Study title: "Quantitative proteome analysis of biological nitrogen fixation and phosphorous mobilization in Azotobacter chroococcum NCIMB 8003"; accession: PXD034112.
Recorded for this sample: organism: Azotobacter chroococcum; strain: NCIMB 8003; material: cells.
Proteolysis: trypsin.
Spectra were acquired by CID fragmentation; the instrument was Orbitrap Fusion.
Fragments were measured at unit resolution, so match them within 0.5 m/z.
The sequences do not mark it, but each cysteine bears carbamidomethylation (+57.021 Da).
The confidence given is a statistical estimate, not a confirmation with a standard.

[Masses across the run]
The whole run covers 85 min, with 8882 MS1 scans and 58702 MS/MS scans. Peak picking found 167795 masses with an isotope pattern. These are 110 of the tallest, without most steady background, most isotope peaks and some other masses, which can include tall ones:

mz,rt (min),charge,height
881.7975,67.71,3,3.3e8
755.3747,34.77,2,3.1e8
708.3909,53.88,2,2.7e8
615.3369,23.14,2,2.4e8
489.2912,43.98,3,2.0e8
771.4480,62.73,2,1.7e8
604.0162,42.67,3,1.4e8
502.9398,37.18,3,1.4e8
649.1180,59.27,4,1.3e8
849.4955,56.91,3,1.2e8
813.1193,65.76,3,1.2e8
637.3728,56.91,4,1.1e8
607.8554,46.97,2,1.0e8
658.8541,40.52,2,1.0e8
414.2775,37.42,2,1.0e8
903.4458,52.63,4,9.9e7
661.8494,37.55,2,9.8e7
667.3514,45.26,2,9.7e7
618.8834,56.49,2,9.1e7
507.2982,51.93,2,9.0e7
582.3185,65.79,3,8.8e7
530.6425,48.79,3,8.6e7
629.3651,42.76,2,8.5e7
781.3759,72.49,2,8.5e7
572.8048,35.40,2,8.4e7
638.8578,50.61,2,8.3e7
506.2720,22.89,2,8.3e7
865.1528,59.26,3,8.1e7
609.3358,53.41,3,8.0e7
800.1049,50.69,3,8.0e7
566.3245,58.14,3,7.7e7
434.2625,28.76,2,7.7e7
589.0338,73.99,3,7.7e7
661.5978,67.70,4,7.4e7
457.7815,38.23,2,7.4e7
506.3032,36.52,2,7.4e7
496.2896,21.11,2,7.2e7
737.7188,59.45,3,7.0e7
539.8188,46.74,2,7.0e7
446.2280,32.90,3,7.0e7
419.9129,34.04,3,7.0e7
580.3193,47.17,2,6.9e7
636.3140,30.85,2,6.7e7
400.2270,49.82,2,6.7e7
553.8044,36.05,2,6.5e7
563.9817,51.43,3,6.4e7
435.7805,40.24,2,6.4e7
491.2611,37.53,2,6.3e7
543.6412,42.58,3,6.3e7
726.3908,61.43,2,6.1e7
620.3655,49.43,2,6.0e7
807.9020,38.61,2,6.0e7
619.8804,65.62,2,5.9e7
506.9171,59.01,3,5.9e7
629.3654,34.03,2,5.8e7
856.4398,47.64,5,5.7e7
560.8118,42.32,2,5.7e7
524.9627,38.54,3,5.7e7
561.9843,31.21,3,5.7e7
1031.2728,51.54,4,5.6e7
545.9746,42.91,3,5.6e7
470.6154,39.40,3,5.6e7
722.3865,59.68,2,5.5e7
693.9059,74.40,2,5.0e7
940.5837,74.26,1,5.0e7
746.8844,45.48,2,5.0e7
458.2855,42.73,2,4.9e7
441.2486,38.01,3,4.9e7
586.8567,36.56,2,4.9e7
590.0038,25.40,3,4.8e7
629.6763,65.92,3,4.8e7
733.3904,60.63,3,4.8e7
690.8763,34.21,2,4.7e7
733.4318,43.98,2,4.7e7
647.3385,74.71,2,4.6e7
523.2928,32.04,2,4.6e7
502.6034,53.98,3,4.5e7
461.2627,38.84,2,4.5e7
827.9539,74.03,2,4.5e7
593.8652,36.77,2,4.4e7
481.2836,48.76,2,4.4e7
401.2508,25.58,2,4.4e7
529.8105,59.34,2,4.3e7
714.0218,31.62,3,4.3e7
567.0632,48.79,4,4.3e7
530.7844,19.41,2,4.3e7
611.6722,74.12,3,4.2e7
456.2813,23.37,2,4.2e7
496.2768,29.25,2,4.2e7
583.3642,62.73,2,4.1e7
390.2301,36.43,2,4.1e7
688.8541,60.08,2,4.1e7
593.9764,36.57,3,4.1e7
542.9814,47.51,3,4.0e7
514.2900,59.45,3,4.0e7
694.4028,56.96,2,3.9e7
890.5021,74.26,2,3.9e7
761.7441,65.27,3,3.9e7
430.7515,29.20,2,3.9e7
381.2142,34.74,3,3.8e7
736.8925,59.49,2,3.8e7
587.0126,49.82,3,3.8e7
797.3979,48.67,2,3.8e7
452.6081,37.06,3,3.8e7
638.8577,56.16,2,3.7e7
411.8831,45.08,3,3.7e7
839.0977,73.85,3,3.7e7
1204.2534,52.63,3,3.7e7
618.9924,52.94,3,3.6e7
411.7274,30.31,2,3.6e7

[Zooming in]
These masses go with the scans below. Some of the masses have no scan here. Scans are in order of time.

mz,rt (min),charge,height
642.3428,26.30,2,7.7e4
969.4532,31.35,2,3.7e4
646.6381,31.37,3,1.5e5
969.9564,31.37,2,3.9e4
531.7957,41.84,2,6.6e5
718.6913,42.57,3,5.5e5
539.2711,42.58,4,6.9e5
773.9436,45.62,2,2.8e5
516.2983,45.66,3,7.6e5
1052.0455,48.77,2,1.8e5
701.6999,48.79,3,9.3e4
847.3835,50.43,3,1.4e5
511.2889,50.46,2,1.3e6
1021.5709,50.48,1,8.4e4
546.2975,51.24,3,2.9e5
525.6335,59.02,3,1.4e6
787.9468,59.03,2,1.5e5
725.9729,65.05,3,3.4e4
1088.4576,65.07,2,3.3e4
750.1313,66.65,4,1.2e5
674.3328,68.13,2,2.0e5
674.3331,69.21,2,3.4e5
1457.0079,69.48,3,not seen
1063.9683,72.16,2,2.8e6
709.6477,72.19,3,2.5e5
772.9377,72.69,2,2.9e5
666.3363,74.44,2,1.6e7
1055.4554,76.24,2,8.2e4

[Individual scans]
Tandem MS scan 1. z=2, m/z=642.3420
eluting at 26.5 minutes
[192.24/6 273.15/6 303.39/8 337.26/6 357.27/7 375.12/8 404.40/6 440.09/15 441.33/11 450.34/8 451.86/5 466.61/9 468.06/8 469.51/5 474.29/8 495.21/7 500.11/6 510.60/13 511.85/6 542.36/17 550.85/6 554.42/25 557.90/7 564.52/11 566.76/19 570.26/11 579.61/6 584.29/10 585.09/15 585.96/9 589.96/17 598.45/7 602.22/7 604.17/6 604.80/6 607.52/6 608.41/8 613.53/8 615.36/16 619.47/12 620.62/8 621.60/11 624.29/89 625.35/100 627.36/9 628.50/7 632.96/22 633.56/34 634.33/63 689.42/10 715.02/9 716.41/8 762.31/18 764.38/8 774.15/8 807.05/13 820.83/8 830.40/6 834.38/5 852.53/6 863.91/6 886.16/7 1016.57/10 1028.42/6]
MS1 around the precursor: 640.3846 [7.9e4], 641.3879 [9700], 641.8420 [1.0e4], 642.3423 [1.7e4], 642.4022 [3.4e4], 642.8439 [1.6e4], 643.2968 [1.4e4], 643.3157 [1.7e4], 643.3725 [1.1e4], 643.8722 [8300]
Best match: unknown

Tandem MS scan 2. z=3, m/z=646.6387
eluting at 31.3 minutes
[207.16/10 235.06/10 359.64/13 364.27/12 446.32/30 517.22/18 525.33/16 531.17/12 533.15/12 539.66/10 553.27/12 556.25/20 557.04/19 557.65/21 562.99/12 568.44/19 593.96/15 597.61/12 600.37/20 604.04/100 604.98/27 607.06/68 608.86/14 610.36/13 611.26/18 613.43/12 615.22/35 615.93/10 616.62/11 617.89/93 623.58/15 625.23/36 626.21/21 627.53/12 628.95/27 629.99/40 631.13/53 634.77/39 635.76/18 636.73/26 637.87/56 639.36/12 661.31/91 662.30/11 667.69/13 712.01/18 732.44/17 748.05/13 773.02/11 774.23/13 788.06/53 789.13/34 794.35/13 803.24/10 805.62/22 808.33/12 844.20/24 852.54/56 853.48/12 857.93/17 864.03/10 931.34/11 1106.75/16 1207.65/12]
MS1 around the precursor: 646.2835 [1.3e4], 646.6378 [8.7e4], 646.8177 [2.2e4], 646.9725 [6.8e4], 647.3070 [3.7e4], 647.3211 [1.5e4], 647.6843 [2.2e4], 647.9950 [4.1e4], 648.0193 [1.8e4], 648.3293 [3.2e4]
Best match: AYEGGYNHGGEAAGSASLAR
Estimated probability: 90%
Labelled peaks:
[207.16/10(a2) 235.06/10(b2) 359.64/13(?) 364.27/12(b3) 446.32/30(y4) 517.22/18(y5) 525.33/16(?) 531.17/12(?) 533.15/12(?) 539.66/10(?) 553.27/12(?) 556.25/20(?) 557.04/19(?) 557.65/21(?) 562.99/12(?) 568.44/19(b11^2) 593.96/15(?) 597.61/12(?) 600.37/20(?) 604.04/100(b12^2 or y6) 604.98/27(?) 607.06/68(?) 608.86/14(?) 610.36/13(?) 611.26/18(?) 613.43/12(?) 615.22/35(?) 615.93/10(?) 616.62/11(?) 617.89/93(?) 623.58/15(?) 625.23/36(?) 626.21/21(?) 627.53/12(?) 628.95/27(?) 629.99/40(?) 631.13/53(?) 634.77/39(?) 635.76/18(?) 636.73/26(?) 637.87/56(?) 639.36/12(b13^2) 661.31/91(y7) 662.30/11(y7 M+1) 667.69/13(b14^2) 712.01/18(?) 732.44/17(y8) 748.05/13(?) 773.02/11(?) 774.23/13(?) 788.06/53(y17^2) 789.13/34(?) 794.35/13(?) 803.24/10(y9) 805.62/22(?) 808.33/12(?) 844.20/24(?) 852.54/56(y18^2) 853.48/12(?) 857.93/17(?) 864.03/10(?) 931.34/11(b9-18) 1106.75/16(?) 1207.65/12(?)]

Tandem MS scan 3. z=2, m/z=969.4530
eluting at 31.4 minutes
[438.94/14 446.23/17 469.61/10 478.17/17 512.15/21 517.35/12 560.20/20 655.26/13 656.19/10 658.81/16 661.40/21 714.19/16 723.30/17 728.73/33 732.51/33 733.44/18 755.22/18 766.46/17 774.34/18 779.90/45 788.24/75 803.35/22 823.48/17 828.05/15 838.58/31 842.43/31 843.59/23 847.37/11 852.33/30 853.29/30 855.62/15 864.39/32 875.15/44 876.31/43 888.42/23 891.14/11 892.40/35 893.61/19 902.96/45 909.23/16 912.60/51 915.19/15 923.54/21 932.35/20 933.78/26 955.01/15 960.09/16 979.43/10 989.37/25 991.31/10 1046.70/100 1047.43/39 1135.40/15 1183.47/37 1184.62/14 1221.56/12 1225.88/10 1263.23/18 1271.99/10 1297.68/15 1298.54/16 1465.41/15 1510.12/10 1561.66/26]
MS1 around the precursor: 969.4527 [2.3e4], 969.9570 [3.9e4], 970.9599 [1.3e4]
Same neutral mass as scan 2, at another charge and at about the same time. The peaks in common include scan 2's y4, y5, y7, y8, y9, y17^2 and y18^2.
Best match: AYEGGYNHGGEAAGSASLAR
Estimated probability: 99%
Labelled peaks:
[438.94/14(?) 446.23/17(y4) 469.61/10(?) 478.17/17(b5) 512.15/21(?) 517.35/12(y5) 560.20/20(?) 655.26/13(?) 656.19/10(?) 658.81/16(?) 661.40/21(y7) 714.19/16(?) 723.30/17(?) 728.73/33(?) 732.51/33(y8) 733.44/18(y8 M+1) 755.22/18(b7) 766.46/17(?) 774.34/18(?) 779.90/45(?) 788.24/75(y17^2) 803.35/22(y9) 823.48/17(?) 828.05/15(?) 838.58/31(?) 842.43/31(?) 843.59/23(?) 847.37/11(?) 852.33/30(y18^2) 853.29/30(?) 855.62/15(?) 864.39/32(a8) 875.15/44(?) 876.31/43(?) 888.42/23(?) 891.14/11(?) 892.40/35(b8) 893.61/19(?) 902.96/45(?) 909.23/16(?) 912.60/51(?) 915.19/15(?) 923.54/21(?) 932.35/20(b9-17 or y10) 933.78/26(?) 955.01/15(?) 960.09/16(?) 979.43/10(?) 989.37/25(y11 or b10-17) 991.31/10(?) 1046.70/100(y12) 1047.43/39(?) 1135.40/15(b11) 1183.47/37(y13) 1184.62/14(y13 M+1) 1221.56/12(?) 1225.88/10(?) 1263.23/18(?) 1271.99/10(?) 1297.68/15(y14) 1298.54/16(?) 1465.41/15(?) 1510.12/10(?) 1561.66/26(b17-18)]

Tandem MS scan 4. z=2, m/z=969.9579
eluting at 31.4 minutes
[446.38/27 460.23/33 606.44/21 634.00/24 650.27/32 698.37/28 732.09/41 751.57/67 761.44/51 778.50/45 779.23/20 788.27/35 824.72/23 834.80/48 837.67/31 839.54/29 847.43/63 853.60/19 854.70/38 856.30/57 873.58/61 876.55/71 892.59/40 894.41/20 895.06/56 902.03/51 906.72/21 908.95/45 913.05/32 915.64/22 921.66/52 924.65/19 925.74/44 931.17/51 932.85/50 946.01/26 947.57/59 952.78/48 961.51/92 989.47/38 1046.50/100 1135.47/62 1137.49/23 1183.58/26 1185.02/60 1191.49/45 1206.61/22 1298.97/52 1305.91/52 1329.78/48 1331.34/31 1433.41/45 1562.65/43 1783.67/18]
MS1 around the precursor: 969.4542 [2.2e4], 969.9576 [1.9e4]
Best match: AYEGGYNHGGEAAGSASLAR at M+1
Estimated probability: 90%
Labelled peaks:
[446.38/27(y4) 460.23/33(b5-18) 606.44/21(?) 634.00/24(?) 650.27/32(?) 698.37/28(?) 732.09/41(?) 751.57/67(?) 761.44/51(?) 778.50/45(?) 779.23/20(?) 788.27/35(y17^2) 824.72/23(?) 834.80/48(?) 837.67/31(?) 839.54/29(?) 847.43/63(?) 853.60/19(?) 854.70/38(?) 856.30/57(?) 873.58/61(?) 876.55/71(?) 892.59/40(b8) 894.41/20(?) 895.06/56(?) 902.03/51(?) 906.72/21(?) 908.95/45(?) 913.05/32(?) 915.64/22(?) 921.66/52(?) 924.65/19(?) 925.74/44(?) 931.17/51(?) 932.85/50(?) 946.01/26(?) 947.57/59(?) 952.78/48(?) 961.51/92(?) 989.47/38(y11) 1046.50/100(y12) 1135.47/62(b11) 1137.49/23(?) 1183.58/26(y13) 1185.02/60(?) 1191.49/45(?) 1206.61/22(b12) 1298.97/52(?) 1305.91/52(?) 1329.78/48(?) 1331.34/31(?) 1433.41/45(?) 1562.65/43(?) 1783.67/18(?)]

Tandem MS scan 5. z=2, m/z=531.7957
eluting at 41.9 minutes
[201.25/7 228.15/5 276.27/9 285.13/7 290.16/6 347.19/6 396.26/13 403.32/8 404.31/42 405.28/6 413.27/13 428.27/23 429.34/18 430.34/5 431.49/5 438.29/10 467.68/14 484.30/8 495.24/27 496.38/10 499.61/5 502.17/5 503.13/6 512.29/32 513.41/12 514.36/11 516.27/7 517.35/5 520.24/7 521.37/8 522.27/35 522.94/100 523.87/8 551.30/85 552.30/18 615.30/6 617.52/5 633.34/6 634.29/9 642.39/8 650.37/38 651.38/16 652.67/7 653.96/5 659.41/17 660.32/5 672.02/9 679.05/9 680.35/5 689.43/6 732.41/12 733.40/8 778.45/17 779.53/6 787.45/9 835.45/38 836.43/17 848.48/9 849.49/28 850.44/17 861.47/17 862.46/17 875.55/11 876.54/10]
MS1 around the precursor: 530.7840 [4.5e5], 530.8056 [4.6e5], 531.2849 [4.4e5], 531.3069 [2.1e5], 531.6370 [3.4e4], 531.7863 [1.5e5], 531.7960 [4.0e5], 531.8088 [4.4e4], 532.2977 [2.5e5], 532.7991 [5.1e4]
Best match: AGVGQVFGATR
Estimated probability: 99%
Labelled peaks:
[201.25/7(?) 228.15/5(b3) 276.27/9(y2 or y5^2) 285.13/7(b4) 290.16/6(?) 347.19/6(y3) 396.26/13(b5-17) 403.32/8(?) 404.31/42(y4) 405.28/6(y4 M+1) 413.27/13(b5) 428.27/23(?) 429.34/18(?) 430.34/5(?) 431.49/5(?) 438.29/10(?) 467.68/14(?) 484.30/8(a6) 495.24/27(b6-17) 496.38/10(b6-17 M+1) 499.61/5(?) 502.17/5(?) 503.13/6(?) 512.29/32(b6) 513.41/12(b6 M+1) 514.36/11(?) 516.27/7(?) 517.35/5(?) 520.24/7(?) 521.37/8(?) 522.27/35(?) 522.94/100(p-18^2) 523.87/8(?) 551.30/85(y5) 552.30/18(y5 M+1) 615.30/6(?) 617.52/5(?) 633.34/6(y6-17) 634.29/9(?) 642.39/8(b7-17) 650.37/38(y6) 651.38/16(y6 M+1) 652.67/7(?) 653.96/5(?) 659.41/17(b7) 660.32/5(b7 M+1) 672.02/9(?) 679.05/9(?) 680.35/5(?) 689.43/6(?) 732.41/12(?) 733.40/8(?) 778.45/17(y7) 779.53/6(y7 M+1) 787.45/9(b9) 835.45/38(y8) 836.43/17(y8 M+1) 848.48/9(?) 849.49/28(?) 850.44/17(?) 861.47/17(?) 862.46/17(?) 875.55/11(?) 876.54/10(?)]

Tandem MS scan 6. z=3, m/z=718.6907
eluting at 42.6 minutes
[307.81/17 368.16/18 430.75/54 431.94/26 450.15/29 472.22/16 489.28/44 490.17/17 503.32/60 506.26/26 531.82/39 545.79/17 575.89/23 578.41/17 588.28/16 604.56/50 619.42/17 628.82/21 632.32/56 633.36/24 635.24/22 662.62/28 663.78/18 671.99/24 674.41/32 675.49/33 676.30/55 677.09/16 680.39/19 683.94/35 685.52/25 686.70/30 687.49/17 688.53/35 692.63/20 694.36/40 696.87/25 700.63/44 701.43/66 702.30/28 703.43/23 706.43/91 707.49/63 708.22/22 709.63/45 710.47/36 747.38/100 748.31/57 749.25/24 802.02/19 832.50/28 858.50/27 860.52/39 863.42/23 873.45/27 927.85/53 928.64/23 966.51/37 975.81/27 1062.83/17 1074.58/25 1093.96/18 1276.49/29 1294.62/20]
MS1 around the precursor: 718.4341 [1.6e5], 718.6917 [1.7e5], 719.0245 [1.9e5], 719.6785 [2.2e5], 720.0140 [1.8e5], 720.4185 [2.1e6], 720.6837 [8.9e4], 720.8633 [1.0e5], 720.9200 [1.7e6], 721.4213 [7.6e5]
Best match: EGIEYRGASESDLDESLKR
Estimated probability: 99%
Labelled peaks:
[307.81/17(?) 368.16/18(?) 430.75/54(y7^2) 431.94/26(?) 450.15/29(?) 472.22/16(?) 489.28/44(?) 490.17/17(?) 503.32/60(y4) 506.26/26(?) 531.82/39(y9^2) 545.79/17(?) 575.89/23(?) 578.41/17(?) 588.28/16(?) 604.56/50(?) 619.42/17(?) 628.82/21(?) 632.32/56(y5) 633.36/24(y5 M+1) 635.24/22(?) 662.62/28(?) 663.78/18(?) 671.99/24(?) 674.41/32(?) 675.49/33(y12^2) 676.30/55(?) 677.09/16(?) 680.39/19(?) 683.94/35(?) 685.52/25(?) 686.70/30(?) 687.49/17(?) 688.53/35(?) 692.63/20(?) 694.36/40(?) 696.87/25(?) 700.63/44(?) 701.43/66(?) 702.30/28(?) 703.43/23(?) 706.43/91(?) 707.49/63(?) 708.22/22(?) 709.63/45(?) 710.47/36(?) 747.38/100(y6) 748.31/57(?) 749.25/24(?) 802.02/19(?) 832.50/28(?) 858.50/27(?) 860.52/39(y7) 863.42/23(y15^2) 873.45/27(?) 927.85/53(y16^2) 928.64/23(?) 966.51/37(?) 975.81/27(?) 1062.83/17(?) 1074.58/25(?) 1093.96/18(?) 1276.49/29(b12-18) 1294.62/20(b12)]

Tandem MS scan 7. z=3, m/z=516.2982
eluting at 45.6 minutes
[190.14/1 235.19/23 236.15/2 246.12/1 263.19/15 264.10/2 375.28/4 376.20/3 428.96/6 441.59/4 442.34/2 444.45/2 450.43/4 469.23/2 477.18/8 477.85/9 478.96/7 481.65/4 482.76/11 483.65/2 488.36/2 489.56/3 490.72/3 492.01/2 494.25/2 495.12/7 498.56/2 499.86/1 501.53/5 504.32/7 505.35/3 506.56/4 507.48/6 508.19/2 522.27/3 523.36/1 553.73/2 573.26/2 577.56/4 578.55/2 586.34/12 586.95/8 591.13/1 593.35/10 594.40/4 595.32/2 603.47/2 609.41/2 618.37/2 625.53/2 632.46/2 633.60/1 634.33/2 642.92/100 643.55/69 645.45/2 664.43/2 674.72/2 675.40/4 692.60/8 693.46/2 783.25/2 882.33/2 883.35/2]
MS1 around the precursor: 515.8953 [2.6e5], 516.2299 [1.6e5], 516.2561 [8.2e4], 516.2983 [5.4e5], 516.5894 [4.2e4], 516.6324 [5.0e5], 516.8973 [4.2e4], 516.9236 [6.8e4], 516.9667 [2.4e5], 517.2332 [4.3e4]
Best match: YVIQSGPAKDLSLR
Estimated probability: 99%
Labelled peaks:
[190.14/1(?) 235.19/23(a2) 236.15/2(?) 246.12/1(?) 263.19/15(b2) 264.10/2(?) 375.28/4(y3) 376.20/3(?) 428.96/6(?) 441.59/4(?) 442.34/2(?) 444.45/2(?) 450.43/4(y8^2) 469.23/2(?) 477.18/8(?) 477.85/9(?) 478.96/7(?) 481.65/4(?) 482.76/11(?) 483.65/2(?) 488.36/2(?) 489.56/3(?) 490.72/3(?) 492.01/2(?) 494.25/2(?) 495.12/7(?) 498.56/2(?) 499.86/1(?) 501.53/5(?) 504.32/7(b4) 505.35/3(b4 M+1) 506.56/4(?) 507.48/6(?) 508.19/2(?) 522.27/3(?) 523.36/1(?) 553.73/2(?) 573.26/2(?) 577.56/4(?) 578.55/2(?) 586.34/12(y11^2 or y5-17) 586.95/8(?) 591.13/1(?) 593.35/10(?) 594.40/4(?) 595.32/2(?) 603.47/2(?) 609.41/2(?) 618.37/2(?) 625.53/2(?) 632.46/2(?) 633.60/1(?) 634.33/2(?) 642.92/100(y12^2) 643.55/69(?) 645.45/2(?) 664.43/2(?) 674.72/2(?) 675.40/4(?) 692.60/8(y13^2) 693.46/2(?) 783.25/2(?) 882.33/2(?) 883.35/2(?)]

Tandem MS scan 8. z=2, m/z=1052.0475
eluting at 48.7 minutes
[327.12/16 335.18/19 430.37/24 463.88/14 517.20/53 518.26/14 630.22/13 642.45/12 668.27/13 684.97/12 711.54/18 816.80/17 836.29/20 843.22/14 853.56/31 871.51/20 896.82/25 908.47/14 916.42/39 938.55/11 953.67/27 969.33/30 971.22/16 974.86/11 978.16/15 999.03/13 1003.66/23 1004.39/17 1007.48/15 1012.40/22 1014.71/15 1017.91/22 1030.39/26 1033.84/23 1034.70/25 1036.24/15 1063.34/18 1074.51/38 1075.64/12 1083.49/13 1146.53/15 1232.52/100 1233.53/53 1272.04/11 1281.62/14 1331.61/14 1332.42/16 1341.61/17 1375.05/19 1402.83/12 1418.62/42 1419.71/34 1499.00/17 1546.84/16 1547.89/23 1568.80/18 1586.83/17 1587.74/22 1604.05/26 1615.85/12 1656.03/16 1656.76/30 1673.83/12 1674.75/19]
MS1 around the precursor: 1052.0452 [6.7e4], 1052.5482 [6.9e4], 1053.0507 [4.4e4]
Best match: TGEVLGQSVSAASGNEVSPSVK
Estimated probability: 99%
Labelled peaks:
[327.12/16(?) 335.18/19(?) 430.37/24(y4) 463.88/14(?) 517.20/53(y5) 518.26/14(y5 M+1) 630.22/13(?) 642.45/12(?) 668.27/13(b7-17) 684.97/12(?) 711.54/18(?) 816.80/17(?) 836.29/20(?) 843.22/14(?) 853.56/31(b9-18) 871.51/20(b9) 896.82/25(?) 908.47/14(y19^2) 916.42/39(y9) 938.55/11(?) 953.67/27(?) 969.33/30(?) 971.22/16(?) 974.86/11(?) 978.16/15(?) 999.03/13(?) 1003.66/23(y10) 1004.39/17(?) 1007.48/15(?) 1012.40/22(b11-17) 1014.71/15(?) 1017.91/22(?) 1030.39/26(?) 1033.84/23(?) 1034.70/25(?) 1036.24/15(?) 1063.34/18(?) 1074.51/38(y11) 1075.64/12(y11 M+1) 1083.49/13(b12-17) 1146.53/15(?) 1232.52/100(y13) 1233.53/53(y13 M+1) 1272.04/11(?) 1281.62/14(?) 1331.61/14(y14) 1332.42/16(?) 1341.61/17(b15-17) 1375.05/19(?) 1402.83/12(?) 1418.62/42(y15) 1419.71/34(y15 M+1) 1499.00/17(?) 1546.84/16(y16) 1547.89/23(?) 1568.80/18(b17-18) 1586.83/17(b17) 1587.74/22(?) 1604.05/26(?) 1615.85/12(?) 1656.03/16(?) 1656.76/30(b18-17) 1673.83/12(b18) 1674.75/19(?)]

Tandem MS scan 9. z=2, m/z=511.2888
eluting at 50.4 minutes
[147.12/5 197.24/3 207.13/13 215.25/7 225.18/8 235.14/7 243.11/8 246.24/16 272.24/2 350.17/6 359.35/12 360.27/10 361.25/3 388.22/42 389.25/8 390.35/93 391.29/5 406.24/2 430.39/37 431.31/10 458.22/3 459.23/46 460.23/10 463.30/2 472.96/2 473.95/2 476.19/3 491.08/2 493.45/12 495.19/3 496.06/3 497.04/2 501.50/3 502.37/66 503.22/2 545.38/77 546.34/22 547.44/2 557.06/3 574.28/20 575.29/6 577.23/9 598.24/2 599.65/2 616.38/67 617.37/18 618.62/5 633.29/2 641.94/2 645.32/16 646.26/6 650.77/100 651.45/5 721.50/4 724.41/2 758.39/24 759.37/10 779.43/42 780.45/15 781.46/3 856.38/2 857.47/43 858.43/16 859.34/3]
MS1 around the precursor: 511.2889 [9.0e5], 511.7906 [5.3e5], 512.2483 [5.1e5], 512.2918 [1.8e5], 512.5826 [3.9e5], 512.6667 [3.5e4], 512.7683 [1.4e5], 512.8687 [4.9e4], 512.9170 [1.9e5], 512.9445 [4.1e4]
Best match: ELYADALVK
Estimated probability: 99%
Labelled peaks:
[147.12/5(y1) 197.24/3(?) 207.13/13(?) 215.25/7(a2) 225.18/8(b2-18) 235.14/7(?) 243.11/8(b2) 246.24/16(y2) 272.24/2(?) 350.17/6(?) 359.35/12(y3) 360.27/10(?) 361.25/3(?) 388.22/42(b3-18) 389.25/8(b3-18 M+1) 390.35/93(y7^2) 391.29/5(?) 406.24/2(b3) 430.39/37(y4) 431.31/10(y4 M+1) 458.22/3(?) 459.23/46(b4-18) 460.23/10(b4-18 M+1) 463.30/2(?) 472.96/2(?) 473.95/2(?) 476.19/3(?) 491.08/2(?) 493.45/12(?) 495.19/3(?) 496.06/3(?) 497.04/2(?) 501.50/3(?) 502.37/66(p-18^2) 503.22/2(?) 545.38/77(y5) 546.34/22(y5 M+1) 547.44/2(?) 557.06/3(?) 574.28/20(b5-18) 575.29/6(b5-18 M+1) 577.23/9(?) 598.24/2(?) 599.65/2(?) 616.38/67(y6) 617.37/18(y6 M+1) 618.62/5(?) 633.29/2(?) 641.94/2(?) 645.32/16(b6-18) 646.26/6(b6-18 M+1) 650.77/100(?) 651.45/5(?) 721.50/4(?) 724.41/2(?) 758.39/24(b7-18) 759.37/10(b7-18 M+1) 779.43/42(y7) 780.45/15(y7 M+1) 781.46/3(?) 856.38/2(?) 857.47/43(b8-18) 858.43/16(b8-18 M+1) 859.34/3(?)]

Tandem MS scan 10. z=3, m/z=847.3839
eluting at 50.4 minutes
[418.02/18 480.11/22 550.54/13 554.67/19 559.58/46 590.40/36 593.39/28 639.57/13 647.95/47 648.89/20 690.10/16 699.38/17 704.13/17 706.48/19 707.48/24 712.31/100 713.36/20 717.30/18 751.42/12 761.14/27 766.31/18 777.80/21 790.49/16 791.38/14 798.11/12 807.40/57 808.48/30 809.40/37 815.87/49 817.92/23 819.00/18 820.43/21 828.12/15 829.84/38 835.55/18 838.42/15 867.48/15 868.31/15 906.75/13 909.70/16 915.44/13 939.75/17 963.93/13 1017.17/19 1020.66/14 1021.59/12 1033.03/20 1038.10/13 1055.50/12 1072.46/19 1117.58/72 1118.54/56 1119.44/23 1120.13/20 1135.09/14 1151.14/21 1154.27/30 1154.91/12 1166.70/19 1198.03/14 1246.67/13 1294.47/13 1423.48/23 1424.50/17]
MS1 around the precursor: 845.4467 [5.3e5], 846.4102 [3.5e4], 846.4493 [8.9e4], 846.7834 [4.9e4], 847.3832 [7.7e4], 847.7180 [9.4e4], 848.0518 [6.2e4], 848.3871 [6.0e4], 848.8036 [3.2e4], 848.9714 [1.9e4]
Best match: DGTCEVHHGDADEPNVTLLMDSK
Estimated probability: 99%
Labelled peaks:
[418.02/18(?) 480.11/22(y4) 550.54/13(?) 554.67/19(b10^2) 559.58/46(y10^2) 590.40/36(b11^2) 593.39/28(y5) 639.57/13(?) 647.95/47(b12^2) 648.89/20(?) 690.10/16(?) 699.38/17(?) 704.13/17(?) 706.48/19(y6) 707.48/24(?) 712.31/100(b13^2) 713.36/20(?) 717.30/18(y13^2) 751.42/12(?) 761.14/27(?) 766.31/18(?) 777.80/21(?) 790.49/16(?) 791.38/14(?) 798.11/12(?) 807.40/57(y7) 808.48/30(y7 M+1) 809.40/37(y22^3 or b15-17^2) 815.87/49(?) 817.92/23(b15^2) 819.00/18(?) 820.43/21(?) 828.12/15(?) 829.84/38(?) 835.55/18(?) 838.42/15(?) 867.48/15(b16^2) 868.31/15(?) 906.75/13(?) 909.70/16(?) 915.44/13(?) 939.75/17(?) 963.93/13(?) 1017.17/19(?) 1020.66/14(y9) 1021.59/12(?) 1033.03/20(?) 1038.10/13(?) 1055.50/12(?) 1072.46/19(?) 1117.58/72(y10) 1118.54/56(y10 M+1) 1119.44/23(?) 1120.13/20(?) 1135.09/14(?) 1151.14/21(?) 1154.27/30(b21^2) 1154.91/12(?) 1166.70/19(?) 1198.03/14(?) 1246.67/13(y11) 1294.47/13(b12) 1423.48/23(b13) 1424.50/17(b13 M+1)]

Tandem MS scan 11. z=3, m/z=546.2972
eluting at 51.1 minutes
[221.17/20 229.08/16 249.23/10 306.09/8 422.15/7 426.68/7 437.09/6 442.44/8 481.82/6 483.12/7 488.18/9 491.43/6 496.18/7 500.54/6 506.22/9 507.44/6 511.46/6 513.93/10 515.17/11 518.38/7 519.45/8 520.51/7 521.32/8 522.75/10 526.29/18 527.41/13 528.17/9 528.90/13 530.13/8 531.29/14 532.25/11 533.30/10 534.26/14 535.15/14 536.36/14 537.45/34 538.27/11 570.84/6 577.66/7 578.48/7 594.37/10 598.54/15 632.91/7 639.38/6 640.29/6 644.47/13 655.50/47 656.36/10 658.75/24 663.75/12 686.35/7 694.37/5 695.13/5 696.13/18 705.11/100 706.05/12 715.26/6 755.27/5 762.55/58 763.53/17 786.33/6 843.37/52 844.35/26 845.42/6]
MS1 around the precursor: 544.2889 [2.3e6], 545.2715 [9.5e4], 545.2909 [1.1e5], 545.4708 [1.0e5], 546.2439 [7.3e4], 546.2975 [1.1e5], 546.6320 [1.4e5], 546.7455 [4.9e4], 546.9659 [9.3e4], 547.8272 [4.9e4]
Best match: IDVNTLEHAPASELK
Estimated probability: 99%
Labelled peaks:
[221.17/20(?) 229.08/16(b2) 249.23/10(?) 306.09/8(?) 422.15/7(?) 426.68/7(y8^2) 437.09/6(?) 442.44/8(?) 481.82/6(?) 483.12/7(?) 488.18/9(?) 491.43/6(y9^2) 496.18/7(?) 500.54/6(?) 506.22/9(?) 507.44/6(?) 511.46/6(?) 513.93/10(?) 515.17/11(?) 518.38/7(?) 519.45/8(?) 520.51/7(?) 521.32/8(?) 522.75/10(?) 526.29/18(b5-17) 527.41/13(?) 528.17/9(?) 528.90/13(?) 530.13/8(?) 531.29/14(?) 532.25/11(?) 533.30/10(?) 534.26/14(?) 535.15/14(?) 536.36/14(?) 537.45/34(?) 538.27/11(?) 570.84/6(?) 577.66/7(?) 578.48/7(?) 594.37/10(?) 598.54/15(y11^2) 632.91/7(?) 639.38/6(b6-17) 640.29/6(?) 644.47/13(y6) 655.50/47(y12^2) 656.36/10(?) 658.75/24(?) 663.75/12(?) 686.35/7(?) 694.37/5(?) 695.13/5(?) 696.13/18(?) 705.11/100(y13^2) 706.05/12(?) 715.26/6(y7) 755.27/5(?) 762.55/58(y14^2) 763.53/17(?) 786.33/6(?) 843.37/52(?) 844.35/26(?) 845.42/6(?)]

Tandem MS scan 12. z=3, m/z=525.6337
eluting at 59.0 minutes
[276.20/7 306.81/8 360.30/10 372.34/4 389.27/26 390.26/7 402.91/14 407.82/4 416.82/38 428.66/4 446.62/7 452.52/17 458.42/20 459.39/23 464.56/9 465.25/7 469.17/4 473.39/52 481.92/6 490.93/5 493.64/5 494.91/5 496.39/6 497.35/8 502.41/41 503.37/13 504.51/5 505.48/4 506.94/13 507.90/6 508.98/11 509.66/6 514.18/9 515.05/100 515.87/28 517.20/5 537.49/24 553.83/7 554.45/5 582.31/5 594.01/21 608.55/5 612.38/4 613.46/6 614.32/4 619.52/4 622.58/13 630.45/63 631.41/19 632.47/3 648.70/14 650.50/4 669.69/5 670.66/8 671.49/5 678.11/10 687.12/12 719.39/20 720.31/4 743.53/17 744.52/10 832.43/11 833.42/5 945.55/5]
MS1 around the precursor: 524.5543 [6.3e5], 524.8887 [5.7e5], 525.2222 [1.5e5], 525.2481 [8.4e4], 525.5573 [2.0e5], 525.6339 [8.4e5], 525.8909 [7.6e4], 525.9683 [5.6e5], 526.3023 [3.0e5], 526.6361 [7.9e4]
Best match: SDEHLHLLQLLTR
Estimated probability: 99%
Labelled peaks:
[276.20/7(y2) 306.81/8(?) 360.30/10(b6^2) 372.34/4(?) 389.27/26(y3) 390.26/7(y3 M+1) 402.91/14(?) 407.82/4(?) 416.82/38(b7^2) 428.66/4(?) 446.62/7(?) 452.52/17(?) 458.42/20(y11^3) 459.39/23(?) 464.56/9(?) 465.25/7(?) 469.17/4(b4) 473.39/52(b8^2) 481.92/6(?) 490.93/5(?) 493.64/5(?) 494.91/5(?) 496.39/6(?) 497.35/8(y8^2) 502.41/41(y4) 503.37/13(y4 M+1) 504.51/5(?) 505.48/4(?) 506.94/13(?) 507.90/6(?) 508.98/11(?) 509.66/6(?) 514.18/9(?) 515.05/100(?) 515.87/28(?) 517.20/5(?) 537.49/24(b9^2) 553.83/7(y9^2) 554.45/5(?) 582.31/5(b5) 594.01/21(b10^2) 608.55/5(?) 612.38/4(y5-18) 613.46/6(?) 614.32/4(?) 619.52/4(?) 622.58/13(y10^2) 630.45/63(y5) 631.41/19(y5 M+1) 632.47/3(?) 648.70/14(?) 650.50/4(b11^2) 669.69/5(?) 670.66/8(?) 671.49/5(?) 678.11/10(y11-18^2) 687.12/12(y11^2) 719.39/20(b6) 720.31/4(b6 M+1) 743.53/17(y6) 744.52/10(?) 832.43/11(b7) 833.42/5(b7 M+1) 945.55/5(b8)]

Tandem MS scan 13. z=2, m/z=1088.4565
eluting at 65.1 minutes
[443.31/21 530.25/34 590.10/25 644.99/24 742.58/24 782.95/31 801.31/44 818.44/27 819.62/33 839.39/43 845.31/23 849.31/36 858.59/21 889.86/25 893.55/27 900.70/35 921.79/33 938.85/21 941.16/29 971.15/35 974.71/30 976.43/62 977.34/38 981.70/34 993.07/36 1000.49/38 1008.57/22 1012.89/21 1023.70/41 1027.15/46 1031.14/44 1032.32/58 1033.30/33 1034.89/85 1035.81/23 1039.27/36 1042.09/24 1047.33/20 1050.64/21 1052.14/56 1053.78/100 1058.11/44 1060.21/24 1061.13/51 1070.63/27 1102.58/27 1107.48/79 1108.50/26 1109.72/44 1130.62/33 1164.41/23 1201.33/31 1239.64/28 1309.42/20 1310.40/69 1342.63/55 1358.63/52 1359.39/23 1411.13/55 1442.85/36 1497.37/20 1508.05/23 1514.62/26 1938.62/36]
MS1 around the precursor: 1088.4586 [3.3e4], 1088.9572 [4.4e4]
Best match: TVMSEMGMAMMGTGCASGPNR
Estimated probability: 90%
Labelled peaks:
[443.31/21(y4) 530.25/34(y5) 590.10/25(?) 644.99/24(?) 742.58/24(?) 782.95/31(?) 801.31/44(?) 818.44/27(y8) 819.62/33(?) 839.39/43(a8) 845.31/23(?) 849.31/36(b8-18) 858.59/21(?) 889.86/25(?) 893.55/27(?) 900.70/35(?) 921.79/33(?) 938.85/21(?) 941.16/29(?) 971.15/35(?) 974.71/30(?) 976.43/62(y10) 977.34/38(y10 M+1) 981.70/34(?) 993.07/36(?) 1000.49/38(?) 1008.57/22(?) 1012.89/21(?) 1023.70/41(?) 1027.15/46(?) 1031.14/44(?) 1032.32/58(?) 1033.30/33(?) 1034.89/85(?) 1035.81/23(?) 1039.27/36(?) 1042.09/24(?) 1047.33/20(?) 1050.64/21(?) 1052.14/56(?) 1053.78/100(?) 1058.11/44(?) 1060.21/24(?) 1061.13/51(?) 1070.63/27(?) 1102.58/27(?) 1107.48/79(y11) 1108.50/26(y11 M+1) 1109.72/44(?) 1130.62/33(?) 1164.41/23(?) 1201.33/31(?) 1239.64/28(b12-18) 1309.42/20(y13) 1310.40/69(?) 1342.63/55(?) 1358.63/52(b13) 1359.39/23(?) 1411.13/55(?) 1442.85/36(?) 1497.37/20(y15) 1508.05/23(?) 1514.62/26(?) 1938.62/36(?)]

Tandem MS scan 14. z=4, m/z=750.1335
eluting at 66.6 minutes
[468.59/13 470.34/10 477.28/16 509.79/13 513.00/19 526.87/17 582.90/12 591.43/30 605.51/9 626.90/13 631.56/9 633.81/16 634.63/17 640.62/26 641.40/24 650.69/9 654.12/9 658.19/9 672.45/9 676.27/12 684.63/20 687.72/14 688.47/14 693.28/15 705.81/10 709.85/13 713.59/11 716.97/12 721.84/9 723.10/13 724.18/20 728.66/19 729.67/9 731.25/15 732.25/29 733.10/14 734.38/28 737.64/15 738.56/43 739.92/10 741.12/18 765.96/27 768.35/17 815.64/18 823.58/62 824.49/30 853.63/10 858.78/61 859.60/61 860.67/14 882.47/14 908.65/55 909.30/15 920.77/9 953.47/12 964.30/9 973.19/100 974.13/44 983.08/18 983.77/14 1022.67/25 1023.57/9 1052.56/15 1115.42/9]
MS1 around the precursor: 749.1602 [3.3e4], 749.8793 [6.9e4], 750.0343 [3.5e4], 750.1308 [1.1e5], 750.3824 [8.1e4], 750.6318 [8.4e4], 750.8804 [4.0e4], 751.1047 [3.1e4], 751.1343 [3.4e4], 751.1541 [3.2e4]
Best match: LLRDNGVNAVEVADYTGFPEMMDGRVK at M+1
Estimated probability: 90%
Labelled peaks:
[468.59/13(?) 470.34/10(?) 477.28/16(b9^2) 509.79/13(?) 513.00/19(?) 526.87/17(b10^2) 582.90/12(?) 591.43/30(b11^2) 605.51/9(?) 626.90/13(?) 631.56/9(?) 633.81/16(?) 634.63/17(?) 640.62/26(?) 641.40/24(?) 650.69/9(?) 654.12/9(?) 658.19/9(?) 672.45/9(?) 676.27/12(?) 684.63/20(?) 687.72/14(?) 688.47/14(?) 693.28/15(?) 705.81/10(?) 709.85/13(?) 713.59/11(?) 716.97/12(?) 721.84/9(?) 723.10/13(?) 724.18/20(?) 728.66/19(?) 729.67/9(?) 731.25/15(?) 732.25/29(?) 733.10/14(?) 734.38/28(?) 737.64/15(?) 738.56/43(?) 739.92/10(?) 741.12/18(?) 765.96/27(y13^2) 768.35/17(b7) 815.64/18(b15^2) 823.58/62(y14^2) 824.49/30(?) 853.63/10(?) 858.78/61(y15^2) 859.60/61(?) 860.67/14(?) 882.47/14(b8) 908.65/55(y16^2) 909.30/15(?) 920.77/9(?) 953.47/12(b9) 964.30/9(?) 973.19/100(y17^2) 974.13/44(?) 983.08/18(?) 983.77/14(?) 1022.67/25(y18^2) 1023.57/9(?) 1052.56/15(b10) 1115.42/9(?)]

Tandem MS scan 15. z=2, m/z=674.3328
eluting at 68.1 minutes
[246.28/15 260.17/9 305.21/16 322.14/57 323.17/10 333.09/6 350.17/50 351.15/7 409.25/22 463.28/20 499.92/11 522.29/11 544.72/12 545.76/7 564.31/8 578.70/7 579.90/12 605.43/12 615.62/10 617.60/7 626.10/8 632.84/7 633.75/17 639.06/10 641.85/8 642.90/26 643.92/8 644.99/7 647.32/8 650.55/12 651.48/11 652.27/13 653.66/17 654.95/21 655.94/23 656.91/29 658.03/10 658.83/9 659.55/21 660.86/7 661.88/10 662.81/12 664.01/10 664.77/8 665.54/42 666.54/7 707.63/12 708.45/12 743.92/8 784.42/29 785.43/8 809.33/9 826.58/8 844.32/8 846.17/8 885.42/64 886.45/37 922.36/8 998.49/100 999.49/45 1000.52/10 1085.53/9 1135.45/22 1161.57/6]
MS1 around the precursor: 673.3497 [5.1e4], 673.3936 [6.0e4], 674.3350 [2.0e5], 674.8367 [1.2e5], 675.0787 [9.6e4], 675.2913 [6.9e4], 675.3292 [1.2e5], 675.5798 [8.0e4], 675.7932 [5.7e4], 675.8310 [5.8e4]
Best match: WYLTDM(+15.99)LYAR
Estimated probability: 99%
Labelled peaks:
[246.28/15(y2) 260.17/9(?) 305.21/16(?) 322.14/57(a2) 323.17/10(?) 333.09/6(?) 350.17/50(b2) 351.15/7(b2 M+1) 409.25/22(y3) 463.28/20(b3) 499.92/11(y8^2) 522.29/11(y4) 544.72/12(?) 545.76/7(?) 564.31/8(b4) 578.70/7(?) 579.90/12(?) 605.43/12(?) 615.62/10(?) 617.60/7(?) 626.10/8(?) 632.84/7(?) 633.75/17(?) 639.06/10(?) 641.85/8(?) 642.90/26(?) 643.92/8(?) 644.99/7(?) 647.32/8(?) 650.55/12(?) 651.48/11(?) 652.27/13(?) 653.66/17(?) 654.95/21(?) 655.94/23(?) 656.91/29(?) 658.03/10(?) 658.83/9(?) 659.55/21(?) 660.86/7(?) 661.88/10(?) 662.81/12(?) 664.01/10(?) 664.77/8(?) 665.54/42(p-18^2) 666.54/7(?) 707.63/12(?) 708.45/12(?) 743.92/8(?) 784.42/29(y6) 785.43/8(y6 M+1) 809.33/9(?) 826.58/8(?) 844.32/8(?) 846.17/8(?) 885.42/64(y7) 886.45/37(y7 M+1) 922.36/8(?) 998.49/100(y8) 999.49/45(y8 M+1) 1000.52/10(?) 1085.53/9(?) 1135.45/22(?) 1161.57/6(y9)]

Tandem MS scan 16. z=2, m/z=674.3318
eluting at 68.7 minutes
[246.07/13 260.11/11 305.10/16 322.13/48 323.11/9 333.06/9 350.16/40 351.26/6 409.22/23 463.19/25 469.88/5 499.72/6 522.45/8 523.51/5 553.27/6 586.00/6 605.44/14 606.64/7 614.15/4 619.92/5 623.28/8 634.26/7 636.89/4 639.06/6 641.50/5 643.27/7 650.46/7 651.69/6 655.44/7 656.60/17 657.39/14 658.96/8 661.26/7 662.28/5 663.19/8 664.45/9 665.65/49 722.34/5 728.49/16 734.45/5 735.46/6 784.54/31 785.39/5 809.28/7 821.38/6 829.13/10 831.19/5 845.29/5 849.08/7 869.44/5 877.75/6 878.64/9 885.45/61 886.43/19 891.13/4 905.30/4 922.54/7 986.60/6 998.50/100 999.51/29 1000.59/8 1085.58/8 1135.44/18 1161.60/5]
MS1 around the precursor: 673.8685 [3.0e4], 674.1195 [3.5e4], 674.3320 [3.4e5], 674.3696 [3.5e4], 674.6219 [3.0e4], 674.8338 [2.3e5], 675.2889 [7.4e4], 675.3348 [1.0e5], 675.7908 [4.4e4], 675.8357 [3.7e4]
The same precursor as scan 15. The peaks in common include that scan's y2, y3, y4, y6, y7, y8, y8^2 and y9.
Best match: WYLTDM(+15.99)LYAR
Estimated probability: 99%
Labelled peaks:
[246.07/13(y2) 260.11/11(?) 305.10/16(?) 322.13/48(a2) 323.11/9(?) 333.06/9(?) 350.16/40(b2) 351.26/6(b2 M+1) 409.22/23(y3) 463.19/25(b3) 469.88/5(?) 499.72/6(y8^2) 522.45/8(y4) 523.51/5(?) 553.27/6(?) 586.00/6(?) 605.44/14(?) 606.64/7(?) 614.15/4(?) 619.92/5(?) 623.28/8(?) 634.26/7(?) 636.89/4(?) 639.06/6(?) 641.50/5(?) 643.27/7(?) 650.46/7(?) 651.69/6(?) 655.44/7(?) 656.60/17(?) 657.39/14(?) 658.96/8(?) 661.26/7(b5-18) 662.28/5(?) 663.19/8(?) 664.45/9(?) 665.65/49(p-18^2) 722.34/5(?) 728.49/16(?) 734.45/5(?) 735.46/6(?) 784.54/31(y6) 785.39/5(y6 M+1) 809.28/7(?) 821.38/6(?) 829.13/10(?) 831.19/5(?) 845.29/5(?) 849.08/7(?) 869.44/5(?) 877.75/6(?) 878.64/9(?) 885.45/61(y7) 886.43/19(y7 M+1) 891.13/4(?) 905.30/4(?) 922.54/7(?) 986.60/6(?) 998.50/100(y8) 999.51/29(y8 M+1) 1000.59/8(?) 1085.58/8(?) 1135.44/18(?) 1161.60/5(y9)]

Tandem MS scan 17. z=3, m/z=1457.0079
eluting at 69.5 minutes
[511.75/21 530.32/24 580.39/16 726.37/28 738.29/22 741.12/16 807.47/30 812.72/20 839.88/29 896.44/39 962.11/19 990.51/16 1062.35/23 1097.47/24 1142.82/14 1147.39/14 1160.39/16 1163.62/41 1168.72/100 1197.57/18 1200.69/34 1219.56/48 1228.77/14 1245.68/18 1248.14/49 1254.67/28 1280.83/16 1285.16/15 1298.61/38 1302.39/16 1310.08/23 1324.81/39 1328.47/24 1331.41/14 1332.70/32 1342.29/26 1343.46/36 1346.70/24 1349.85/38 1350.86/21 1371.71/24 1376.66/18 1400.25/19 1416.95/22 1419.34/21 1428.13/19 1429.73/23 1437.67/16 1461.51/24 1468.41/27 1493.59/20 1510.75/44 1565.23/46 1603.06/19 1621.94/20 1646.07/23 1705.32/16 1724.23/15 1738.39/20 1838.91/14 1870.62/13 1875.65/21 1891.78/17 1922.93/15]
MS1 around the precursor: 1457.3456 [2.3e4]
Best match: EESYADIKNLADFMNQYPQTSTTVEGHTDSVGTDAYNQK at M+1
Estimated probability: 45%
Close rivals: EESYADIKNLADFMN(+0.98)QYPQTSTTVEGHTDSVGTDAYNQK, 25%; EESYADIKNLADFMNQ(+0.98)YPQTSTTVEGHTDSVGTDAYNQK, 15%; EESYADIKNLADFMNQYPQ(+0.98)TSTTVEGHTDSVGTDAYNQK, 5%
Labelled peaks for the leading candidate:
[511.75/21(?) 530.32/24(?) 580.39/16(b5) 726.37/28(?) 738.29/22(y6) 741.12/16(?) 807.47/30(?) 812.72/20(?) 839.88/29(?) 896.44/39(y8) 962.11/19(y18^2) 990.51/16(?) 1062.35/23(?) 1097.47/24(?) 1142.82/14(?) 1147.39/14(?) 1160.39/16(?) 1163.62/41(b10) 1168.72/100(y22^2) 1197.57/18(y11) 1200.69/34(?) 1219.56/48(?) 1228.77/14(?) 1245.68/18(?) 1248.14/49(?) 1254.67/28(?) 1280.83/16(?) 1285.16/15(?) 1298.61/38(y12) 1302.39/16(?) 1310.08/23(?) 1324.81/39(b23^2) 1328.47/24(?) 1331.41/14(?) 1332.70/32(b12-17) 1342.29/26(?) 1343.46/36(?) 1346.70/24(?) 1349.85/38(b12) 1350.86/21(b12 M+1) 1371.71/24(?) 1376.66/18(?) 1400.25/19(?) 1416.95/22(?) 1419.34/21(?) 1428.13/19(?) 1429.73/23(b25-18^2) 1437.67/16(?) 1461.51/24(?) 1468.41/27(?) 1493.59/20(?) 1510.75/44(?) 1565.23/46(?) 1603.06/19(?) 1621.94/20(?) 1646.07/23(?) 1705.32/16(?) 1724.23/15(?) 1738.39/20(?) 1838.91/14(?) 1870.62/13(?) 1875.65/21(?) 1891.78/17(?) 1922.93/15(y18)]

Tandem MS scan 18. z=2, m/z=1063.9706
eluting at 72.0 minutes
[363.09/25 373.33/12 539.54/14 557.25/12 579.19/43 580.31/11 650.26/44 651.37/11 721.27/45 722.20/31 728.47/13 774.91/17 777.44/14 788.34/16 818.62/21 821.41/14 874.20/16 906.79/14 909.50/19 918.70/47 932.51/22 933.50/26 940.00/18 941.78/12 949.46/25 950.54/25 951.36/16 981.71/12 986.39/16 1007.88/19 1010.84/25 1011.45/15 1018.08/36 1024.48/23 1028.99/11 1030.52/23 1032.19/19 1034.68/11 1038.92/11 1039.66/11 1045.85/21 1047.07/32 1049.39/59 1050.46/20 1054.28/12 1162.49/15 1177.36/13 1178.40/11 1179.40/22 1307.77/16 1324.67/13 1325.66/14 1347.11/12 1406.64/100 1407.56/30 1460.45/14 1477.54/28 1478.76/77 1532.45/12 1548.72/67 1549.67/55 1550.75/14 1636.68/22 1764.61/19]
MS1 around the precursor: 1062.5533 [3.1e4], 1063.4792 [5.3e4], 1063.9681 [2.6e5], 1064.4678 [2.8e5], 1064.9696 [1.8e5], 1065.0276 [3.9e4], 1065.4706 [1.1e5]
Best match: QNASTGDEFVEEVAASEASEG
Estimated probability: 90%
Labelled peaks:
[363.09/25(y4) 373.33/12(?) 539.54/14(?) 557.25/12(?) 579.19/43(y6) 580.31/11(y6 M+1) 650.26/44(y7) 651.37/11(y7 M+1) 721.27/45(y8) 722.20/31(?) 728.47/13(?) 774.91/17(?) 777.44/14(?) 788.34/16(?) 818.62/21(?) 821.41/14(?) 874.20/16(?) 906.79/14(?) 909.50/19(?) 918.70/47(?) 932.51/22(b9-18) 933.50/26(b9-17) 940.00/18(?) 941.78/12(?) 949.46/25(y10) 950.54/25(b9) 951.36/16(b9 M+1) 981.71/12(?) 986.39/16(?) 1007.88/19(?) 1010.84/25(?) 1011.45/15(?) 1018.08/36(?) 1024.48/23(?) 1028.99/11(?) 1030.52/23(?) 1032.19/19(?) 1034.68/11(?) 1038.92/11(?) 1039.66/11(?) 1045.85/21(?) 1047.07/32(?) 1049.39/59(b10) 1050.46/20(b10 M+1) 1054.28/12(?) 1162.49/15(?) 1177.36/13(y12) 1178.40/11(?) 1179.40/22(?) 1307.77/16(?) 1324.67/13(y13) 1325.66/14(?) 1347.11/12(?) 1406.64/100(b13) 1407.56/30(b13 M+1) 1460.45/14(b14-17) 1477.54/28(b14) 1478.76/77(?) 1532.45/12(?) 1548.72/67(b15) 1549.67/55(b15 M+1) 1550.75/14(?) 1636.68/22(?) 1764.61/19(b17)]

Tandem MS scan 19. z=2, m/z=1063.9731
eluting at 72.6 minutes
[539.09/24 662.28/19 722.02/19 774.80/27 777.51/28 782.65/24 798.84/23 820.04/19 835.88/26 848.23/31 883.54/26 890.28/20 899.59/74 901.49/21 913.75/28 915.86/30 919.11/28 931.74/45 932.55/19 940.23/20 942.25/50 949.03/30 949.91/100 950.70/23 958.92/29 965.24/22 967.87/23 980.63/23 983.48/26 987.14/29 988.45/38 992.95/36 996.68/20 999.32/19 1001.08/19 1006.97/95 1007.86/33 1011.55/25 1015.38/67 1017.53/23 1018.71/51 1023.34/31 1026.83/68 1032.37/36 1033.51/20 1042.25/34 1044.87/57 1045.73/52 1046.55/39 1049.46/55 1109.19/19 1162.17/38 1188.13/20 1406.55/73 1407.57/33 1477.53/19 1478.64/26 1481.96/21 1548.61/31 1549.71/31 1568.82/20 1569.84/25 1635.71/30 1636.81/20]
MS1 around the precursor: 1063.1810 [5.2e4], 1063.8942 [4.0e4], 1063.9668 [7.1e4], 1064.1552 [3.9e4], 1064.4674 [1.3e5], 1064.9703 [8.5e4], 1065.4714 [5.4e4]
Same precursor as scan 18. Recurring here: that scan's b10, b13, b14 and b15.
Best match: QNASTGDEFVEEVAASEASEG
Estimated probability: 90%
Labelled peaks:
[539.09/24(?) 662.28/19(?) 722.02/19(?) 774.80/27(?) 777.51/28(?) 782.65/24(?) 798.84/23(?) 820.04/19(?) 835.88/26(?) 848.23/31(?) 883.54/26(?) 890.28/20(?) 899.59/74(?) 901.49/21(?) 913.75/28(?) 915.86/30(?) 919.11/28(?) 931.74/45(?) 932.55/19(?) 940.23/20(?) 942.25/50(?) 949.03/30(?) 949.91/100(?) 950.70/23(?) 958.92/29(?) 965.24/22(?) 967.87/23(?) 980.63/23(?) 983.48/26(?) 987.14/29(?) 988.45/38(?) 992.95/36(?) 996.68/20(?) 999.32/19(?) 1001.08/19(?) 1006.97/95(?) 1007.86/33(?) 1011.55/25(?) 1015.38/67(?) 1017.53/23(?) 1018.71/51(?) 1023.34/31(?) 1026.83/68(?) 1032.37/36(b10-17) 1033.51/20(b10-17 M+1) 1042.25/34(?) 1044.87/57(?) 1045.73/52(?) 1046.55/39(?) 1049.46/55(b10) 1109.19/19(?) 1162.17/38(?) 1188.13/20(?) 1406.55/73(b13) 1407.57/33(b13 M+1) 1477.53/19(b14) 1478.64/26(?) 1481.96/21(?) 1548.61/31(b15) 1549.71/31(b15 M+1) 1568.82/20(?) 1569.84/25(?) 1635.71/30(b16) 1636.81/20(b16 M+1)]

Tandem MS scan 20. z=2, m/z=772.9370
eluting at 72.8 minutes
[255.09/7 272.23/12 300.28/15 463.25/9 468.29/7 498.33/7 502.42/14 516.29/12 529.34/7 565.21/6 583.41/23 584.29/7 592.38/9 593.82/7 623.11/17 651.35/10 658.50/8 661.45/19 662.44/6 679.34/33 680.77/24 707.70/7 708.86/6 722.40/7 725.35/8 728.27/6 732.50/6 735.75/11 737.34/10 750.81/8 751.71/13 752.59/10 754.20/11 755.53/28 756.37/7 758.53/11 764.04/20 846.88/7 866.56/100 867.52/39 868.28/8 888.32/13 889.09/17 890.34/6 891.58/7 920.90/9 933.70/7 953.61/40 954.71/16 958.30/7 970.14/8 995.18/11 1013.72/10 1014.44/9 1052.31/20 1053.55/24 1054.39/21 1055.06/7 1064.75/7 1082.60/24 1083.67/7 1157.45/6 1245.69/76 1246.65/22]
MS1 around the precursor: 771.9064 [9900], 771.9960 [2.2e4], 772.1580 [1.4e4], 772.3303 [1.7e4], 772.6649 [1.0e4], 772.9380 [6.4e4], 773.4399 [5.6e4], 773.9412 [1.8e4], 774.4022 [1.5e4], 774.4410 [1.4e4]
Best match: WIYESPPAVLTLR
Estimated probability: 90%
Labelled peaks:
[255.09/7(?) 272.23/12(a2) 300.28/15(b2) 463.25/9(b3) 468.29/7(y9-18^2) 498.33/7(?) 502.42/14(y4) 516.29/12(?) 529.34/7(?) 565.21/6(?) 583.41/23(y5-18) 584.29/7(y5-18 M+1) 592.38/9(b4) 593.82/7(?) 623.11/17(?) 651.35/10(a5) 658.50/8(?) 661.45/19(b5-18) 662.44/6(b5-18 M+1) 679.34/33(b5) 680.77/24(?) 707.70/7(?) 708.86/6(?) 722.40/7(?) 725.35/8(?) 728.27/6(?) 732.50/6(?) 735.75/11(?) 737.34/10(?) 750.81/8(?) 751.71/13(?) 752.59/10(?) 754.20/11(?) 755.53/28(?) 756.37/7(?) 758.53/11(?) 764.04/20(p-18^2) 846.88/7(?) 866.56/100(y8) 867.52/39(y8 M+1) 868.28/8(?) 888.32/13(?) 889.09/17(?) 890.34/6(?) 891.58/7(?) 920.90/9(?) 933.70/7(?) 953.61/40(y9) 954.71/16(y9 M+1) 958.30/7(?) 970.14/8(?) 995.18/11(?) 1013.72/10(?) 1014.44/9(?) 1052.31/20(?) 1053.55/24(?) 1054.39/21(?) 1055.06/7(?) 1064.75/7(y10-18) 1082.60/24(y10) 1083.67/7(y10 M+1) 1157.45/6(?) 1245.69/76(y11) 1246.65/22(y11 M+1)]

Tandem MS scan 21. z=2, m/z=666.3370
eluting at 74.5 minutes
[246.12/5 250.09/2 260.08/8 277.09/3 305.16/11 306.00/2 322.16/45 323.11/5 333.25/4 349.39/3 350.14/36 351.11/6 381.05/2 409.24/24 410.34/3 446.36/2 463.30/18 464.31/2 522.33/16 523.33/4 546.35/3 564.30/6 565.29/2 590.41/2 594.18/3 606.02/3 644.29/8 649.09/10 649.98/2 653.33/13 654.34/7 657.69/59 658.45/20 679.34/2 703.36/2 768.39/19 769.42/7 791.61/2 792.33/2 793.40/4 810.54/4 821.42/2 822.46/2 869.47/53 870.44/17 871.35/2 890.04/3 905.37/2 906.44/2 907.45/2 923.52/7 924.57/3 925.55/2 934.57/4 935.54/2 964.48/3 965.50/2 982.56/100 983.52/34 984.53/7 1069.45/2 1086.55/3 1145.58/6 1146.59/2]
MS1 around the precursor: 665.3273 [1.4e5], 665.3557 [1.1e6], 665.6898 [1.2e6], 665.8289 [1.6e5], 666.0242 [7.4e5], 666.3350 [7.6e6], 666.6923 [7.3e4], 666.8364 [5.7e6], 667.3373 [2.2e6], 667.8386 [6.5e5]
Relative to scan 16, this peptide measures about 15.99 Da lighter. The peaks in common include that scan's b2, b3, y2, y3 and y4. Shifted by that mass: scan 16's y6 to 768.39, y7 to 869.47, y8 to 982.56, y9 to 1145.58.
Best match: WYLTDMLYAR
Estimated probability: 99%
Labelled peaks:
[246.12/5(y2) 250.09/2(?) 260.08/8(?) 277.09/3(?) 305.16/11(?) 306.00/2(?) 322.16/45(a2) 323.11/5(?) 333.25/4(?) 349.39/3(?) 350.14/36(b2) 351.11/6(b2 M+1) 381.05/2(?) 409.24/24(y3) 410.34/3(y3 M+1) 446.36/2(?) 463.30/18(b3) 464.31/2(b3 M+1) 522.33/16(y4) 523.33/4(y4 M+1) 546.35/3(b4-18) 564.30/6(b4) 565.29/2(b4 M+1) 590.41/2(?) 594.18/3(?) 606.02/3(?) 644.29/8(?) 649.09/10(?) 649.98/2(?) 653.33/13(y5) 654.34/7(y5 M+1) 657.69/59(p-18^2) 658.45/20(?) 679.34/2(b5) 703.36/2(?) 768.39/19(y6) 769.42/7(y6 M+1) 791.61/2(?) 792.33/2(b6-18) 793.40/4(?) 810.54/4(?) 821.42/2(?) 822.46/2(?) 869.47/53(y7) 870.44/17(y7 M+1) 871.35/2(?) 890.04/3(?) 905.37/2(b7-18) 906.44/2(?) 907.45/2(?) 923.52/7(b7) 924.57/3(b7 M+1) 925.55/2(?) 934.57/4(?) 935.54/2(?) 964.48/3(y8-18) 965.50/2(?) 982.56/100(y8) 983.52/34(y8 M+1) 984.53/7(?) 1069.45/2(?) 1086.55/3(b8) 1145.58/6(y9) 1146.59/2(y9 M+1)]

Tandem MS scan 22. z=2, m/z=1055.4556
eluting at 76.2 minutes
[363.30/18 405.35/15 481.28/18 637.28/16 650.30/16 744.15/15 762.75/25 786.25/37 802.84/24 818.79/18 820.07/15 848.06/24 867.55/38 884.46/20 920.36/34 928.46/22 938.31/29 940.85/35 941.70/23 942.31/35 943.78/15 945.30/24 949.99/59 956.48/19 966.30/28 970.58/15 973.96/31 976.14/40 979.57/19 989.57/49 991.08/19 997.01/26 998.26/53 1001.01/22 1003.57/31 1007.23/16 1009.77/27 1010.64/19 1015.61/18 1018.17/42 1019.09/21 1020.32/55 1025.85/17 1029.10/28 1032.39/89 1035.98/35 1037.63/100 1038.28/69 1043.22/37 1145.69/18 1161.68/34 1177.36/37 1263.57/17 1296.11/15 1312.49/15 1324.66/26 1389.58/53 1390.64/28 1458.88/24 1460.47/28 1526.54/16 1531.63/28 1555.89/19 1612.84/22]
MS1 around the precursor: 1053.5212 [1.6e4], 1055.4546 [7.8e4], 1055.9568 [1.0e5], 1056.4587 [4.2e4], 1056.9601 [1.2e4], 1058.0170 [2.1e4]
Compared with scan 18, this peptide measures about 17.03 Da lighter. Shared peaks include scan 18's y4, y7, y12 and y13. Shifted by that mass: that scan's b10 to 1032.39, b13 to 1389.58, b14 to 1460.47, b15 to 1531.63.
Best match: (-17.03)-QNASTGDEFVEEVAASEASEG
Estimated probability: 90%
Labelled peaks:
[363.30/18(y4) 405.35/15(?) 481.28/18(?) 637.28/16(?) 650.30/16(y7) 744.15/15(?) 762.75/25(?) 786.25/37(b8) 802.84/24(?) 818.79/18(?) 820.07/15(?) 848.06/24(?) 867.55/38(?) 884.46/20(?) 920.36/34(?) 928.46/22(?) 938.31/29(?) 940.85/35(?) 941.70/23(?) 942.31/35(?) 943.78/15(?) 945.30/24(?) 949.99/59(?) 956.48/19(?) 966.30/28(?) 970.58/15(?) 973.96/31(?) 976.14/40(?) 979.57/19(?) 989.57/49(?) 991.08/19(?) 997.01/26(?) 998.26/53(?) 1001.01/22(?) 1003.57/31(?) 1007.23/16(?) 1009.77/27(?) 1010.64/19(?) 1015.61/18(?) 1018.17/42(?) 1019.09/21(?) 1020.32/55(?) 1025.85/17(?) 1029.10/28(?) 1032.39/89(b10) 1035.98/35(?) 1037.63/100(?) 1038.28/69(?) 1043.22/37(?) 1145.69/18(?) 1161.68/34(b11) 1177.36/37(y12) 1263.57/17(?) 1296.11/15(?) 1312.49/15(?) 1324.66/26(y13) 1389.58/53(b13) 1390.64/28(b13 M+1) 1458.88/24(?) 1460.47/28(b14) 1526.54/16(?) 1531.63/28(b15) 1555.89/19(?) 1612.84/22(?)]

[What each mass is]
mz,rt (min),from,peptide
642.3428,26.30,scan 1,unknown
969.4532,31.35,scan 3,AYEGGYNHGGEAAGSASLAR
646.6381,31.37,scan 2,AYEGGYNHGGEAAGSASLAR
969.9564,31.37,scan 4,AYEGGYNHGGEAAGSASLAR at M+1
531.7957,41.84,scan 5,AGVGQVFGATR
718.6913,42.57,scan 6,EGIEYRGASESDLDESLKR
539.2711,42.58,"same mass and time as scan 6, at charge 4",EGIEYRGASESDLDESLKR
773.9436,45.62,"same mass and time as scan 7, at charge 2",YVIQSGPAKDLSLR
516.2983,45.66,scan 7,YVIQSGPAKDLSLR
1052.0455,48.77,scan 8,TGEVLGQSVSAASGNEVSPSVK
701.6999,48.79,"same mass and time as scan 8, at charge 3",TGEVLGQSVSAASGNEVSPSVK
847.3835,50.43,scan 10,DGTCEVHHGDADEPNVTLLMDSK
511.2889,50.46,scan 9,ELYADALVK
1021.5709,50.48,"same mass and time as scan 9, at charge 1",ELYADALVK
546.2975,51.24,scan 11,IDVNTLEHAPASELK
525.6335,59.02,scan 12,SDEHLHLLQLLTR
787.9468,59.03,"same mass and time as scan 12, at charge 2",SDEHLHLLQLLTR
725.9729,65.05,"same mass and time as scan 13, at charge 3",TVMSEMGMAMMGTGCASGPNR
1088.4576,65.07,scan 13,TVMSEMGMAMMGTGCASGPNR
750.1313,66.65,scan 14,LLRDNGVNAVEVADYTGFPEMMDGRVK at M+1
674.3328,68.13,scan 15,WYLTDM(+15.99)LYAR
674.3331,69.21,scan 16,WYLTDM(+15.99)LYAR
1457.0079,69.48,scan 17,EESYADIKNLADFMNQYPQTSTTVEGHTDSVGTDAYNQK at M+1 (modification uncertain)
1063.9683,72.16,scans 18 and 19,QNASTGDEFVEEVAASEASEG
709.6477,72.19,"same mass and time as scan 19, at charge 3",QNASTGDEFVEEVAASEASEG
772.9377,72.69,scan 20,WIYESPPAVLTLR
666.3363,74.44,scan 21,WYLTDMLYAR
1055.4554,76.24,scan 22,(-17.03)-QNASTGDEFVEEVAASEASEG